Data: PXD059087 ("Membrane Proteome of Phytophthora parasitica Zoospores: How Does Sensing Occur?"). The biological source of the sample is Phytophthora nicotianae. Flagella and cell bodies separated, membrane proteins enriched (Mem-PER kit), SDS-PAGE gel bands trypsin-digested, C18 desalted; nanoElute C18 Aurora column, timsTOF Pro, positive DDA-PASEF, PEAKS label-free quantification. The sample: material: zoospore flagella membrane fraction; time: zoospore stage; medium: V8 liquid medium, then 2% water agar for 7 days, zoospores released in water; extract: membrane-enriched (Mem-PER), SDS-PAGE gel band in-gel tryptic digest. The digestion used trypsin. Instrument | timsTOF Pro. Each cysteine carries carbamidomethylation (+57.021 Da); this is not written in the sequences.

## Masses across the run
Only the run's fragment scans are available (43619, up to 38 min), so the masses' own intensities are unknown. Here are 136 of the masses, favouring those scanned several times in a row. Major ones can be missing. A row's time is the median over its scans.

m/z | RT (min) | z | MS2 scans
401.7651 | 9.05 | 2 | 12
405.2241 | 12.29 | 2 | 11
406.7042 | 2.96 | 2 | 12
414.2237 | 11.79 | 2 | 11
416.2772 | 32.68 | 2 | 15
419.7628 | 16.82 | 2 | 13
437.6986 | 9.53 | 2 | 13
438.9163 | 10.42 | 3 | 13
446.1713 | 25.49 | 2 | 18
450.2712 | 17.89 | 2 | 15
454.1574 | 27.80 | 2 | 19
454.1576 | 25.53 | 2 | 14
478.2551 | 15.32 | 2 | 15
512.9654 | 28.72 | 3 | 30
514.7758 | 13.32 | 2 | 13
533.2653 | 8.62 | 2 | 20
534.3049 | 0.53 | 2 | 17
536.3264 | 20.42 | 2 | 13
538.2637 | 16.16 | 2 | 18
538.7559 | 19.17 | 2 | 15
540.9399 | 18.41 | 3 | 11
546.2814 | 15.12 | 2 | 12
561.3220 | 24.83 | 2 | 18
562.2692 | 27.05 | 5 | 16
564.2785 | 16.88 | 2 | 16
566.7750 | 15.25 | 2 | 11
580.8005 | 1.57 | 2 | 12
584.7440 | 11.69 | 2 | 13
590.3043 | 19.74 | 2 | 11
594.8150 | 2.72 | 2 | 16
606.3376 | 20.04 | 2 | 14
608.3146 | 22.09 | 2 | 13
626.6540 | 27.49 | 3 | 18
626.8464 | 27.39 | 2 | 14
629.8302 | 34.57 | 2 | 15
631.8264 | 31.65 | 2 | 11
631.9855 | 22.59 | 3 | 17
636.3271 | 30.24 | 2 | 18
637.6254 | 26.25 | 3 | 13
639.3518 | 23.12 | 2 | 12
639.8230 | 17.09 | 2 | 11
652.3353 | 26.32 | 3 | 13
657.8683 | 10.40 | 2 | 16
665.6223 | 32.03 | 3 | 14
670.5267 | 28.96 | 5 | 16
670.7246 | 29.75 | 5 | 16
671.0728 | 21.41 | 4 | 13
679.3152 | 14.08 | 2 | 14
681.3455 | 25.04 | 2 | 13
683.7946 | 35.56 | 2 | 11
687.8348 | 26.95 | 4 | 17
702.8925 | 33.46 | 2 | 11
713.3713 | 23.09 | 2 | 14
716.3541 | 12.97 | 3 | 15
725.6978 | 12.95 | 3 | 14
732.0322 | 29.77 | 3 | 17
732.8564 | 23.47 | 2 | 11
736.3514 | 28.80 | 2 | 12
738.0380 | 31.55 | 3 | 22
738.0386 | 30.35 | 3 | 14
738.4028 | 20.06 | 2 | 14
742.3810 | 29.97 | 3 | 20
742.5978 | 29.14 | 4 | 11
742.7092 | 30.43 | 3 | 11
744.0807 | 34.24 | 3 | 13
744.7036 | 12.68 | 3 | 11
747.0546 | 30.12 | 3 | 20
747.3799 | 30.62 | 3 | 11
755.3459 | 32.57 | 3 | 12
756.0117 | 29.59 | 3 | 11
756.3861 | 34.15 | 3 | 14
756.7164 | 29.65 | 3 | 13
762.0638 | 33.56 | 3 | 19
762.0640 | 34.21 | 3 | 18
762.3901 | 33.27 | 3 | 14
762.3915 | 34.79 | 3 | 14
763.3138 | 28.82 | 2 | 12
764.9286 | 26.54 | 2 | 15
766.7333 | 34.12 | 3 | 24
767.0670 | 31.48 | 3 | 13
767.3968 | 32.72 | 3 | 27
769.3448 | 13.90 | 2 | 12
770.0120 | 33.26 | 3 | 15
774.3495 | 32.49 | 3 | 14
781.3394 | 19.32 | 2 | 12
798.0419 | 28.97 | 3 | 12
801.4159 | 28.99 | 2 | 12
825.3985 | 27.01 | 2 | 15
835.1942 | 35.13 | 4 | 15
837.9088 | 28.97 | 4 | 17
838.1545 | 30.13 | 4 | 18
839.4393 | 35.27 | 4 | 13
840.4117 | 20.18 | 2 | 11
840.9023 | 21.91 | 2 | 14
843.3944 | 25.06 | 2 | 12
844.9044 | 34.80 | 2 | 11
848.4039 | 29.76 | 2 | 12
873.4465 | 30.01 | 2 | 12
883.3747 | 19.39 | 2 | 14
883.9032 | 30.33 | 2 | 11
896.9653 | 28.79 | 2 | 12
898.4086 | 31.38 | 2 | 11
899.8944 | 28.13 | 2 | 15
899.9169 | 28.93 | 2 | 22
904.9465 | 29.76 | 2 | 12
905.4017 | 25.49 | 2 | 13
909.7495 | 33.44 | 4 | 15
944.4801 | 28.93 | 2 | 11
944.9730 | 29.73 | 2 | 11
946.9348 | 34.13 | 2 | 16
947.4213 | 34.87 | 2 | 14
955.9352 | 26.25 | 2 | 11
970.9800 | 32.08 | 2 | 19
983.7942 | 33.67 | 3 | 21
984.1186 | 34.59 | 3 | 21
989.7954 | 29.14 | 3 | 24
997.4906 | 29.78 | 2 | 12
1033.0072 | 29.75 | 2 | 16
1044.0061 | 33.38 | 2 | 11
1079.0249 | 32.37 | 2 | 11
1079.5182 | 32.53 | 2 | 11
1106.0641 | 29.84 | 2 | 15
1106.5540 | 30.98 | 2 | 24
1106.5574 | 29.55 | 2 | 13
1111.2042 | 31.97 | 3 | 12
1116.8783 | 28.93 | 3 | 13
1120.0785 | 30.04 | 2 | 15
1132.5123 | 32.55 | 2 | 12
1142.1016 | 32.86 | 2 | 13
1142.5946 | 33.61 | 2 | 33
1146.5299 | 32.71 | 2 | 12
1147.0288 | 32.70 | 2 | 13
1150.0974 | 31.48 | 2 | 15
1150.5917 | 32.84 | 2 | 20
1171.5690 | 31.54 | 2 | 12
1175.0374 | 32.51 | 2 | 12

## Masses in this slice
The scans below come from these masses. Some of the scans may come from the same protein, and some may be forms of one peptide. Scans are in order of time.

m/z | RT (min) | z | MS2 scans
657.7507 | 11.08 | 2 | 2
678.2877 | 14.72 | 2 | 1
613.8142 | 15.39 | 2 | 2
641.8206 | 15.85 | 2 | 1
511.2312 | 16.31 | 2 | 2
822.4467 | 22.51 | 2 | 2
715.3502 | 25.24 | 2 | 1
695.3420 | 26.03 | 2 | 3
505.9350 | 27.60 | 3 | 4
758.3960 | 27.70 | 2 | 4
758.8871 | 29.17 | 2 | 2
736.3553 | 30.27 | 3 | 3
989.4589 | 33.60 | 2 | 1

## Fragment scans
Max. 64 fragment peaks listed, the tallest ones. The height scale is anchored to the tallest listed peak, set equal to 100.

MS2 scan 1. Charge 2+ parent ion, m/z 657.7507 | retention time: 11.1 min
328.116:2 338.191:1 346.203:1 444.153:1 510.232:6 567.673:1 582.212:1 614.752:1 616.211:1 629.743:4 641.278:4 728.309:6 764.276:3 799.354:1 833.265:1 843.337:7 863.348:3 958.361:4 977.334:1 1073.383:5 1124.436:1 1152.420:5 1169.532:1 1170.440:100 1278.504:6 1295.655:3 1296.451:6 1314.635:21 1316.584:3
Peak annotations: 338.191 [y2 +YR], 510.232 [y4 +GD], 641.278 [y5 +M], 728.309 [y6 +S], 843.337 [y7 +N[Deamidated]], 958.361 [y8 +D], 1073.383 [y9 +D], 1170.440 [y10 +P], 977.334 [b10], 1152.420 [y10-H2O], 328.116 [internal PDD]
Proposed peptide: GSPDDN[Deamidated]SMGDYR
Confidence: very strong

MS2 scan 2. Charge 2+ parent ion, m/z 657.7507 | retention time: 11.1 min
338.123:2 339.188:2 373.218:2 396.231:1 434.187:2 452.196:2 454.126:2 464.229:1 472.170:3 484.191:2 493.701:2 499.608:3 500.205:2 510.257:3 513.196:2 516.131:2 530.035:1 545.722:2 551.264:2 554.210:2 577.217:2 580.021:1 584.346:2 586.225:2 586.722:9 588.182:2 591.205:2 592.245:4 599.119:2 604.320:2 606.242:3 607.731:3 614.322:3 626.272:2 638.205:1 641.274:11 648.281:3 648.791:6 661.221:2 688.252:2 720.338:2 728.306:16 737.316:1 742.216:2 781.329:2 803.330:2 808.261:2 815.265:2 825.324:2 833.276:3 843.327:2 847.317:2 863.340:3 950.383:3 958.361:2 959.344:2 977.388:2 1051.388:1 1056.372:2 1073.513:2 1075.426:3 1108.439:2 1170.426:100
Same precursor as scan 1 and at about the same time. Shared peaks include that scan's y5, y6, y7 and y8.
Peak annotations: 641.274 [y5], 728.306 [y6 +S], 843.327 [y7 +N[Deamidated]], 958.361 [y8 +D], 472.170 [b5], 825.324 [y7-H2O], 577.217 [y10-NH3 2+]
Proposed peptide: GSPDDN[Deamidated]SMGDYR
Confidence: moderate

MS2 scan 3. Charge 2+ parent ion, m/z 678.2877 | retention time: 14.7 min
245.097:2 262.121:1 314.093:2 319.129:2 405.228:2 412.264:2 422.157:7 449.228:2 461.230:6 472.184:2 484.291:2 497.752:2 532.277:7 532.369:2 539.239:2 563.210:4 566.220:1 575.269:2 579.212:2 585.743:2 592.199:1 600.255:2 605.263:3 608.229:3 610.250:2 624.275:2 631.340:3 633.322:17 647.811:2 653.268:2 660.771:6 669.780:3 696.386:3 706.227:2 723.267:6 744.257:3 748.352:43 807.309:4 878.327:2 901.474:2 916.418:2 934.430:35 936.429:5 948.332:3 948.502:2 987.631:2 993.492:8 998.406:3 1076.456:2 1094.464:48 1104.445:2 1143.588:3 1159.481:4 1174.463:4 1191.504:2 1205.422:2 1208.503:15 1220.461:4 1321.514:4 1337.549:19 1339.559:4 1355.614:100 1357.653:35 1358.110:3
Peak annotations: 461.230 [y4], 532.277 [y5 +A], 633.322 [y6 +T], 748.352 [y7 +D], 934.430 [y8 +W], 1094.464 [y9 +C], 1208.503 [y10 +N], 262.121 [b2 +FN], 422.157 [b3 +C], 608.229 [b4 +W], 723.267 [b5 +D], 916.418 [y8-H2O], 1076.456 [y9-H2O], 1191.504 [y10-NH3], 245.097 [b2-NH3], 706.227 [b5-NH3], 878.327 [b7-NH3], 669.780 [precursor-NH3 2+]
Proposed peptide: FNCWDTAGQEK
Confidence: very strong

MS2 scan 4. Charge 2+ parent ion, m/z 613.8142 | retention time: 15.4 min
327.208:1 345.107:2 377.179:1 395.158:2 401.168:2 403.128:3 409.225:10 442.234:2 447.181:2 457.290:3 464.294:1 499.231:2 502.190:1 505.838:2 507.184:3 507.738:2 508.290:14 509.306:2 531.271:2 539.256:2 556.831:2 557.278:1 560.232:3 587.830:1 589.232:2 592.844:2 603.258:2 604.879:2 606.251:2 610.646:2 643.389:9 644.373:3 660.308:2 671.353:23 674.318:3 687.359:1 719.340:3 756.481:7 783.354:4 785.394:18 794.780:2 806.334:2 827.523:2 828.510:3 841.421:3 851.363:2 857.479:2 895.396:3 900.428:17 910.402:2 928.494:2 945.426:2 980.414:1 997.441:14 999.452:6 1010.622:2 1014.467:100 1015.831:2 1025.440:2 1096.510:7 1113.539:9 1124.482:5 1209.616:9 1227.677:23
Peak annotations: 409.225 [y3 +YAR], 508.290 [y4 +V], 671.353 [y5 +Y], 785.394 [y6 +N], 900.428 [y7 +D], 1014.467 [y8 +N], 507.738 [y8 2+], 1113.539 [y9 +V], 557.278 [y9 2+], 327.208 [b3 +IVN], 442.234 [b4 +D], 719.340 [b6 +NY], 997.441 [y8-NH3], 499.231 [y8-NH3 2+], 1096.510 [y9-NH3], 539.256 [b5-NH3], 507.184 [internal NDNY]
Proposed peptide: IVNDNYVYAR
Confidence: very strong

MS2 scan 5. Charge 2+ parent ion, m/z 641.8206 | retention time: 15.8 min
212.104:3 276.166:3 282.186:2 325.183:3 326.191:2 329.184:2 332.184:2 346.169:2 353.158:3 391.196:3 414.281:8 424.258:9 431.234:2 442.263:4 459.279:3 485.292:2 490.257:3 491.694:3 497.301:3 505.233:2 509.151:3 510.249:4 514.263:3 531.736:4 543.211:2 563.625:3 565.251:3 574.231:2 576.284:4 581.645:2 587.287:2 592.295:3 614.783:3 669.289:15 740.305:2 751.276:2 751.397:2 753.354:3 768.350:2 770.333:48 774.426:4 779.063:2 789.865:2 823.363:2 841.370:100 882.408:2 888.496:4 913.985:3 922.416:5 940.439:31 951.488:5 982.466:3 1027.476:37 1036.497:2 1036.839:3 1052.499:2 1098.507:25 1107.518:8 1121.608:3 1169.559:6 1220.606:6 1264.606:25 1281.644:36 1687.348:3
Peak annotations: 276.166 [y2 +TR], 391.196 [y3 +D], 669.289 [y5 +DY], 770.333 [y6 +T], 841.370 [y7 +A], 940.439 [y8 +V], 1027.476 [y9 +S], 1098.507 [y10 +A], 1169.559 [y11 +A], 442.263 [b5], 823.363 [y7-H2O], 922.416 [y8-H2O], 505.233 [y9-H2O 2+], 325.183 [b4-H2O], 424.258 [b5-H2O], 329.184 [internal AASV]
Proposed peptide: LAASVATDYDTR
Confidence: very strong

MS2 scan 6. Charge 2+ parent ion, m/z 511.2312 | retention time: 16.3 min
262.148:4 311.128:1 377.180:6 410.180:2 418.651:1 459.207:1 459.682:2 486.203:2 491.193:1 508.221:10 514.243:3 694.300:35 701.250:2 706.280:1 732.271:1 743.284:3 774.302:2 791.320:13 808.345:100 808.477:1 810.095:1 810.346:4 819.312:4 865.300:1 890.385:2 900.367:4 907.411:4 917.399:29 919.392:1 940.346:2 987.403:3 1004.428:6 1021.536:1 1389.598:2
Peak annotations: 377.180 [y3 +DSR], 508.221 [y4 +M], 694.300 [y5 +W], 808.345 [y6 +N], 907.411 [y7 +V], 514.243 [b4], 491.193 [y4-NH3], 791.320 [y6-NH3], 890.385 [y7-NH3], 743.284 [b6-NH3]
Proposed peptide: NVNWMDSR
Confidence: very strong

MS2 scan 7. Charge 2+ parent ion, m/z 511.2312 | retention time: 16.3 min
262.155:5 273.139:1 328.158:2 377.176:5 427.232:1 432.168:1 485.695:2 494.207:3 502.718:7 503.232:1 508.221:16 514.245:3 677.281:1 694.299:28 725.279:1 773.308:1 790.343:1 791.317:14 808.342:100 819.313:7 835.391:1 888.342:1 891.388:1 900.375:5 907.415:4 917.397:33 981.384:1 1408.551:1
Same precursor as scan 6 and at about the same time. Recurring here: that scan's b4, y3, y4, y5, y6 and y7.
Peak annotations: 262.155 [y2 +SR], 377.176 [y3 +D], 508.221 [y4 +M], 694.299 [y5 +W], 808.342 [y6 +N], 907.415 [y7 +V], 328.158 [b3 +NVN], 514.245 [b4 +W], 677.281 [y5-NH3], 790.343 [y6-H2O], 791.317 [y6-NH3], 502.718 [precursor-NH3 2+], 432.168 [internal NWM]
Proposed peptide: NVNWMDSR
Confidence: very strong

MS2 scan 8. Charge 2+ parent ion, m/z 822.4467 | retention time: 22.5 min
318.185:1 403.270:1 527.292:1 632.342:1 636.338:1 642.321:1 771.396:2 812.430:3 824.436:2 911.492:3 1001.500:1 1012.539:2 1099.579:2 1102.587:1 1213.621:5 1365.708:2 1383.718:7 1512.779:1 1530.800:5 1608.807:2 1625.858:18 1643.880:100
Peak annotations: 527.292 [y4], 642.321 [y5 +D], 812.430 [y7 +GI], 911.492 [y8 +V], 1012.539 [y9 +T], 1099.579 [y10 +S], 1213.621 [y11 +N], 1383.718 [y13 +GI], 1530.800 [y14 +F], 318.185 [b3 +IFG], 632.342 [b6 +INS], 1365.708 [y13-H2O], 1512.779 [y14-H2O], 1643.880 [precursor]
Proposed peptide: IFGINSTVGIDDHKK
Confidence: very strong

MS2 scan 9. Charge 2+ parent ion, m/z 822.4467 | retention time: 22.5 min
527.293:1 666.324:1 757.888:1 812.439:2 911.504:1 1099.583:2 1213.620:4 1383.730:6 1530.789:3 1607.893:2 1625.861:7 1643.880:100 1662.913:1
Same precursor as scan 8 and at about the same time. Recurring here: scan 8's y4, y7, y8, y10, y11, y13 and y14.
Peak annotations: 527.293 [y4], 812.439 [y7 +GID], 911.504 [y8 +V], 1099.583 [y10 +ST], 1213.620 [y11 +N], 1383.730 [y13 +GI], 1530.789 [y14 +F], 1643.880 [precursor]
Proposed peptide: IFGINSTVGIDDHKK
Confidence: strong

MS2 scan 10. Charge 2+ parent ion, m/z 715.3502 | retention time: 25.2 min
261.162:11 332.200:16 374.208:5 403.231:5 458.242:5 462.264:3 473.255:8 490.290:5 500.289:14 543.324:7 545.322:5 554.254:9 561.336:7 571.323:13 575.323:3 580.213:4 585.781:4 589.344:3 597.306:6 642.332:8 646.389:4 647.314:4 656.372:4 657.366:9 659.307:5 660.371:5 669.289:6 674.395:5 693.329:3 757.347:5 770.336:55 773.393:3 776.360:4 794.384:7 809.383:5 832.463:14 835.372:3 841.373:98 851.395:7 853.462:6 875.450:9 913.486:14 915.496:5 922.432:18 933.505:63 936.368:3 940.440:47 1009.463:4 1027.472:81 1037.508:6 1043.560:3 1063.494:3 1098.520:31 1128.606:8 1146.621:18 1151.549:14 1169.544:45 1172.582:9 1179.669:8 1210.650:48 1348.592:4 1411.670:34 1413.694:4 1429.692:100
Against scan 5, the neutral mass is about 147.06 Da heavier. Recurring here: that scan's y5, y6, y7, y8, y9, y10 and y11.
Peak annotations: 554.254 [y4], 669.289 [y5 +D], 770.336 [y6 +T], 841.373 [y7 +A], 940.440 [y8 +V], 1027.472 [y9 +S], 1098.520 [y10 +A], 1169.544 [y11 +A], 261.162 [b2 +FL], 332.200 [b3 +A], 403.231 [b4 +A], 589.344 [b6 +SV], 660.371 [b7 +A], 922.432 [y8-H2O], 1009.463 [y9-H2O], 1151.549 [y11-H2O], 571.323 [b6-H2O]
Proposed peptide: FLAASVATDYDTR
Confidence: very strong

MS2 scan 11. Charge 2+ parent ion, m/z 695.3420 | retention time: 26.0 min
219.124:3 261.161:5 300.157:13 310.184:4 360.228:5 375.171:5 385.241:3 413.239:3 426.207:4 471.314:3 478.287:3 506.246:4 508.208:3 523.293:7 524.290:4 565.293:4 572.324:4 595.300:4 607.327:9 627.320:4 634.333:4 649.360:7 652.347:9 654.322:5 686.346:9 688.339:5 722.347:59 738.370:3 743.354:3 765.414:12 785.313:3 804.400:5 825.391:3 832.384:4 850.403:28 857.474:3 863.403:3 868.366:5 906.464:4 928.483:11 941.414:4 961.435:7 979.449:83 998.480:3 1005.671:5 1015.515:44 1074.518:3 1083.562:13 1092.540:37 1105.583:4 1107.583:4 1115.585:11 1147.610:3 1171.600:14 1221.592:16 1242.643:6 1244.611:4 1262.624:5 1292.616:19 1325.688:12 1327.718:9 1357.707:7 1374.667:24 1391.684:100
Peak annotations: none
Proposed peptide: not identified

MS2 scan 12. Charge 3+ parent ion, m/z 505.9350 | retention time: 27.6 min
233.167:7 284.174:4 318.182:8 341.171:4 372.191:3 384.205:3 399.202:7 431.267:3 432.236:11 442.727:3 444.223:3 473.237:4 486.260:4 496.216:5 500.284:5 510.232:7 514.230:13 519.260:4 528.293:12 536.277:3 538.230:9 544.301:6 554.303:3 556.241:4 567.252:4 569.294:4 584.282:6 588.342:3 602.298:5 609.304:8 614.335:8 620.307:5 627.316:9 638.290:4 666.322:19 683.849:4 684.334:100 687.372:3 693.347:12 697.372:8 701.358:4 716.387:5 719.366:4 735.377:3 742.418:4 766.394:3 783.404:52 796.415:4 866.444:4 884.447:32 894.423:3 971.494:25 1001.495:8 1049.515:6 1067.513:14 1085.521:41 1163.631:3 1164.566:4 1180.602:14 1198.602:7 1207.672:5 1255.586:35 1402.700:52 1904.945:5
Compared with scan 8, this peptide measures about 128.10 Da lighter. Recurring here: scan 8's b3. Moved by the same mass: scan 8's y4 to 399.202 (y3 here), y5 to 514.230 (y4 here), y7 to 684.334 (y6 here), y8 to 783.404 (y7 here), y9 to 884.447 (y8 here).
Peak annotations: 284.174 [y2 +HK], 399.202 [y3 +D], 514.230 [y4 +D], 627.316 [y5 +I], 684.334 [y6 +G], 783.404 [y7 +V], 884.447 [y8 +T], 442.727 [y8 2+], 971.494 [y9 +S], 1085.521 [y10 +N], 1198.602 [y11 +I], 1402.700 [y13 +FG], 318.182 [b3 +IFG], 431.267 [b4 +I], 496.216 [y4-H2O], 609.304 [y5-H2O], 666.322 [y6-H2O], 866.444 [y8-H2O], 1067.513 [y10-H2O], 1180.602 [y11-H2O], 693.347 [y13-NH3 2+], 614.335 [b6-H2O], 233.167 [a2], 372.191 [internal GINS]
Proposed peptide: IFGINSTVGIDDHK
Confidence: very strong

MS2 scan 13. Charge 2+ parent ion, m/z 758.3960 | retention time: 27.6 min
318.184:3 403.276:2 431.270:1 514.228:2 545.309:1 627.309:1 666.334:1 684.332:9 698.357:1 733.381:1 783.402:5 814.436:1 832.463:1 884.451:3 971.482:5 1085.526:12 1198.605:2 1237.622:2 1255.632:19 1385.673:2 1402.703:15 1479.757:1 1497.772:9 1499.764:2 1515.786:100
The same neutral mass as scan 12, at another charge and at about the same time. Shared peaks include scan 12's y5, y6, y7, y8, y9, y10, y11 and y13.
Peak annotations: 514.228 [y4], 627.309 [y5 +I], 684.332 [y6 +G], 783.402 [y7 +V], 884.451 [y8 +T], 971.482 [y9 +S], 1085.526 [y10 +N], 1198.605 [y11 +I], 1255.632 [y12 +G], 1402.703 [y13 +F], 318.184 [b3 +IFG], 431.270 [b4 +I], 545.309 [b5 +N], 733.381 [b7 +ST], 832.463 [b8 +V], 1237.622 [y12-H2O], 1385.673 [y13-NH3], 1515.786 [precursor]
Proposed peptide: IFGINSTVGIDDHK
Confidence: very strong

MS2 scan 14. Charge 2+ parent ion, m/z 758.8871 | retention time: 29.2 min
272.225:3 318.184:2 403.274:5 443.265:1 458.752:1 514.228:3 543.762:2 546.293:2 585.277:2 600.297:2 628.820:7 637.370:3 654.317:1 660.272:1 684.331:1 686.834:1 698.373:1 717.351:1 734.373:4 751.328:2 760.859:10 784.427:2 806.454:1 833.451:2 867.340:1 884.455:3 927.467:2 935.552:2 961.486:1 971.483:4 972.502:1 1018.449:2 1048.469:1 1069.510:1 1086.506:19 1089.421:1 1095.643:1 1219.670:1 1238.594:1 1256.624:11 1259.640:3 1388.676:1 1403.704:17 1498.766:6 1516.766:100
Against scan 12, the neutral mass is about 0.98 Da heavier. The peaks in common include scan 12's b3, y4, y6, y8 and y9. Moved by the same mass: scan 12's y10 to 1086.506, y13 to 1403.704.
Peak annotations: 514.228 [y4], 684.331 [y6 +GI], 884.455 [y8 +TV], 971.483 [y9 +S], 1086.506 [y10 +N[Deamidated]], 543.762 [y10 2+], 600.297 [y11 2+ +I], 1256.624 [y12 +G], 628.820 [y12 2+], 1403.704 [y13 +F], 318.184 [b3 +IFG], 546.293 [b5 +IN[Deamidated]], 734.373 [b7 +ST], 833.451 [b8 +V], 1238.594 [y12-H2O], 717.351 [b7-NH3], 1516.766 [precursor]
Proposed peptide: IFGIN[Deamidated]STVGIDDHK
Confidence: very strong

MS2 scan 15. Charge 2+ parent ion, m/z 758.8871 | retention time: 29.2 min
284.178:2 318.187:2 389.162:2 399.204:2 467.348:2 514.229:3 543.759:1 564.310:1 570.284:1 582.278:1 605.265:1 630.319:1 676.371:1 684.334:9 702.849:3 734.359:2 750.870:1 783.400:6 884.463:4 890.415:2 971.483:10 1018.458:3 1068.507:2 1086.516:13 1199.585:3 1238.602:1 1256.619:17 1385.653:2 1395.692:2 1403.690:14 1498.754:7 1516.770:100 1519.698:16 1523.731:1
The same precursor as scan 14 and at about the same time. The peaks in common include scan 14's y4, y6, y8, y9, y10, y10 2+, y12 and y13.
Peak annotations: 284.178 [y2 +HK], 399.204 [y3 +D], 514.229 [y4 +D], 684.334 [y6 +GI], 783.400 [y7 +V], 884.463 [y8 +T], 971.483 [y9 +S], 1086.516 [y10 +N[Deamidated]], 543.759 [y10 2+], 1199.585 [y11 +I], 1256.619 [y12 +G], 1403.690 [y13 +F], 318.187 [b3 +IFG], 1068.507 [y10-H2O], 1238.602 [y12-H2O], 1385.653 [y13-H2O], 1516.770 [precursor]
Proposed peptide: IFGIN[Deamidated]STVGIDDHK
Confidence: very strong

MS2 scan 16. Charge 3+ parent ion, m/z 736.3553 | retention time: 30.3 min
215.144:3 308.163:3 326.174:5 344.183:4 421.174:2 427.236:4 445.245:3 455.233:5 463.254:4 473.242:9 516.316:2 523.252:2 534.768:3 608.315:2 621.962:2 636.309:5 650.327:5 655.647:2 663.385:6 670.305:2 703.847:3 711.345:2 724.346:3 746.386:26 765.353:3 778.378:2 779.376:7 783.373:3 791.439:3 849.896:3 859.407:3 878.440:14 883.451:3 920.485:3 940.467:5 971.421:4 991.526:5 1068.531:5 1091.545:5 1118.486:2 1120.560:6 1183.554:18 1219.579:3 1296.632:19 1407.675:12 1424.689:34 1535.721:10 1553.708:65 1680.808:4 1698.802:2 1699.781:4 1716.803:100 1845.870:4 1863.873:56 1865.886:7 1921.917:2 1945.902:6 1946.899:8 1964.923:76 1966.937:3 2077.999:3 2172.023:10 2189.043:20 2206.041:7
Peak annotations: 463.254 [y4], 746.386 [y6 +PW], 883.451 [y7 +H], 940.467 [y8 +G], 1068.531 [y9 +Q], 534.768 [y9 2+], 1183.554 [y10 +D], 1296.632 [y11 +I], 1424.689 [y12 +Q], 1716.803 [y14 +YE], 1863.873 [y15 +F], 621.962 [y15 3+], 1964.923 [y16 +T], 655.647 [y16 3+], 2077.999 [y17 +L], 344.183 [b3 +ELT], 1845.870 [b15], 445.245 [y4-H2O], 1407.675 [y12-NH3], 703.847 [y12-H2O 2+], 1535.721 [y13-H2O], 1698.802 [y14-H2O], 1699.781 [y14-NH3], 849.896 [y14-H2O 2+], 1946.899 [y16-H2O], 326.174 [b3-H2O], 473.242 [b4-H2O], 636.309 [b5-H2O], 765.353 [b6-H2O], 421.174 [internal YEQ]
Proposed peptide: ELTFYEQIDQGHPWTNTK
Confidence: very strong

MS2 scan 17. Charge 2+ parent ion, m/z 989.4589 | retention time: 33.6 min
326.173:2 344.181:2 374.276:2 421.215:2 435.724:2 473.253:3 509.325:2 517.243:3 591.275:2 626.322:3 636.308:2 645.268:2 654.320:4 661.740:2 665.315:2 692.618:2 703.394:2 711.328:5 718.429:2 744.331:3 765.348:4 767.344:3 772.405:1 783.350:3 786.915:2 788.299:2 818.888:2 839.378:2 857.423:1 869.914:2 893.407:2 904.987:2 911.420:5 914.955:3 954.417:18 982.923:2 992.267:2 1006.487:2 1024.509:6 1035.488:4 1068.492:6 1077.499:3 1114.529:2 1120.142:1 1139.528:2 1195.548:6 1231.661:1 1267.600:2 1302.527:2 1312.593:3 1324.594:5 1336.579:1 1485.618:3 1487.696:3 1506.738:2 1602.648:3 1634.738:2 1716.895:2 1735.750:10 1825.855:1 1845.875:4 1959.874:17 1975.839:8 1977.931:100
Against scan 16, the neutral mass is about 229.14 Da lighter. Recurring here: that scan's b3 and b15. Moved by the same mass: that scan's y6 to 517.243 (y4 here), y8 to 711.328 (y6 here), y9 to 839.378 (y7 here), y10 to 954.417 (y8 here), y12 to 1195.548 (y10 here).
Peak annotations: 517.243 [y4], 711.328 [y6 +GH], 839.378 [y7 +Q], 954.417 [y8 +D], 1195.548 [y10 +QI], 744.331 [y12 2+ +YE], 1634.738 [y13 +F], 1735.750 [y14 +T], 344.181 [b3 +ELT], 654.320 [b5 +FY], 783.350 [b6 +E], 911.420 [b7 +Q], 1024.509 [b8 +I], 1139.528 [b9 +D], 1267.600 [b10 +Q], 1324.594 [b11 +G], 1845.875 [b15], 326.173 [b3-H2O], 636.308 [b5-H2O], 765.348 [b6-H2O], 893.407 [b7-H2O], 1006.487 [b8-H2O], 626.322 [a5]
Proposed peptide: ELTFYEQIDQGHPWTN
Confidence: very strong

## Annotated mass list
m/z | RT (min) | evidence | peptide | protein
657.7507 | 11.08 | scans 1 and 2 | GSPDDN[Deamidated]SMGDYR | ORM1 protein 2 (W2L589)
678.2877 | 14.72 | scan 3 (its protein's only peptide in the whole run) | FNCWDTAGQEK | GTP-binding nuclear protein (W2H9K3) (rests on one peptide)
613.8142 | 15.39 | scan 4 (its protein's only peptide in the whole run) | IVNDNYVYAR | Nucleolar protein 56 (A0A0W8BY89) (rests on one peptide)
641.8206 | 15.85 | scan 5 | LAASVATDYDTR | ORM1 protein 2 (W2L589)
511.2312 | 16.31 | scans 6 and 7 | NVNWMDSR | ORM1 protein 2 (W2L589)
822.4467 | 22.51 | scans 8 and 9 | IFGINSTVGIDDHKK | ORM1 protein 2 (W2L589)
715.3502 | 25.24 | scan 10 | FLAASVATDYDTR | ORM1 protein 2 (W2L589)
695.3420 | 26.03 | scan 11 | unassigned | -
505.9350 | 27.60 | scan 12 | IFGINSTVGIDDHK | ORM1 protein 2 (W2L589)
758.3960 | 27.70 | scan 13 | IFGINSTVGIDDHK | ORM1 protein 2 (W2L589)
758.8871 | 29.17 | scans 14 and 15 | IFGIN[Deamidated]STVGIDDHK | ORM1 protein 2 (W2L589)
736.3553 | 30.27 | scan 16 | ELTFYEQIDQGHPWTNTK | ORM1 protein 2 (W2L589)
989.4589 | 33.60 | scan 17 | ELTFYEQIDQGHPWTN | ORM1 protein 2 (W2L589)

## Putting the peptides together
- Scans 1, 5, 6, 7, 8, 9, 10, 12, 13, 14, 15, 16 and 17: 8 peptides of ORM1 protein 2 (AM587_10015394, W2L589). These scans cover residues 10-17, 65-94, 105-117 and 142-156 of its 157 residues. Scan 2 may belong here too.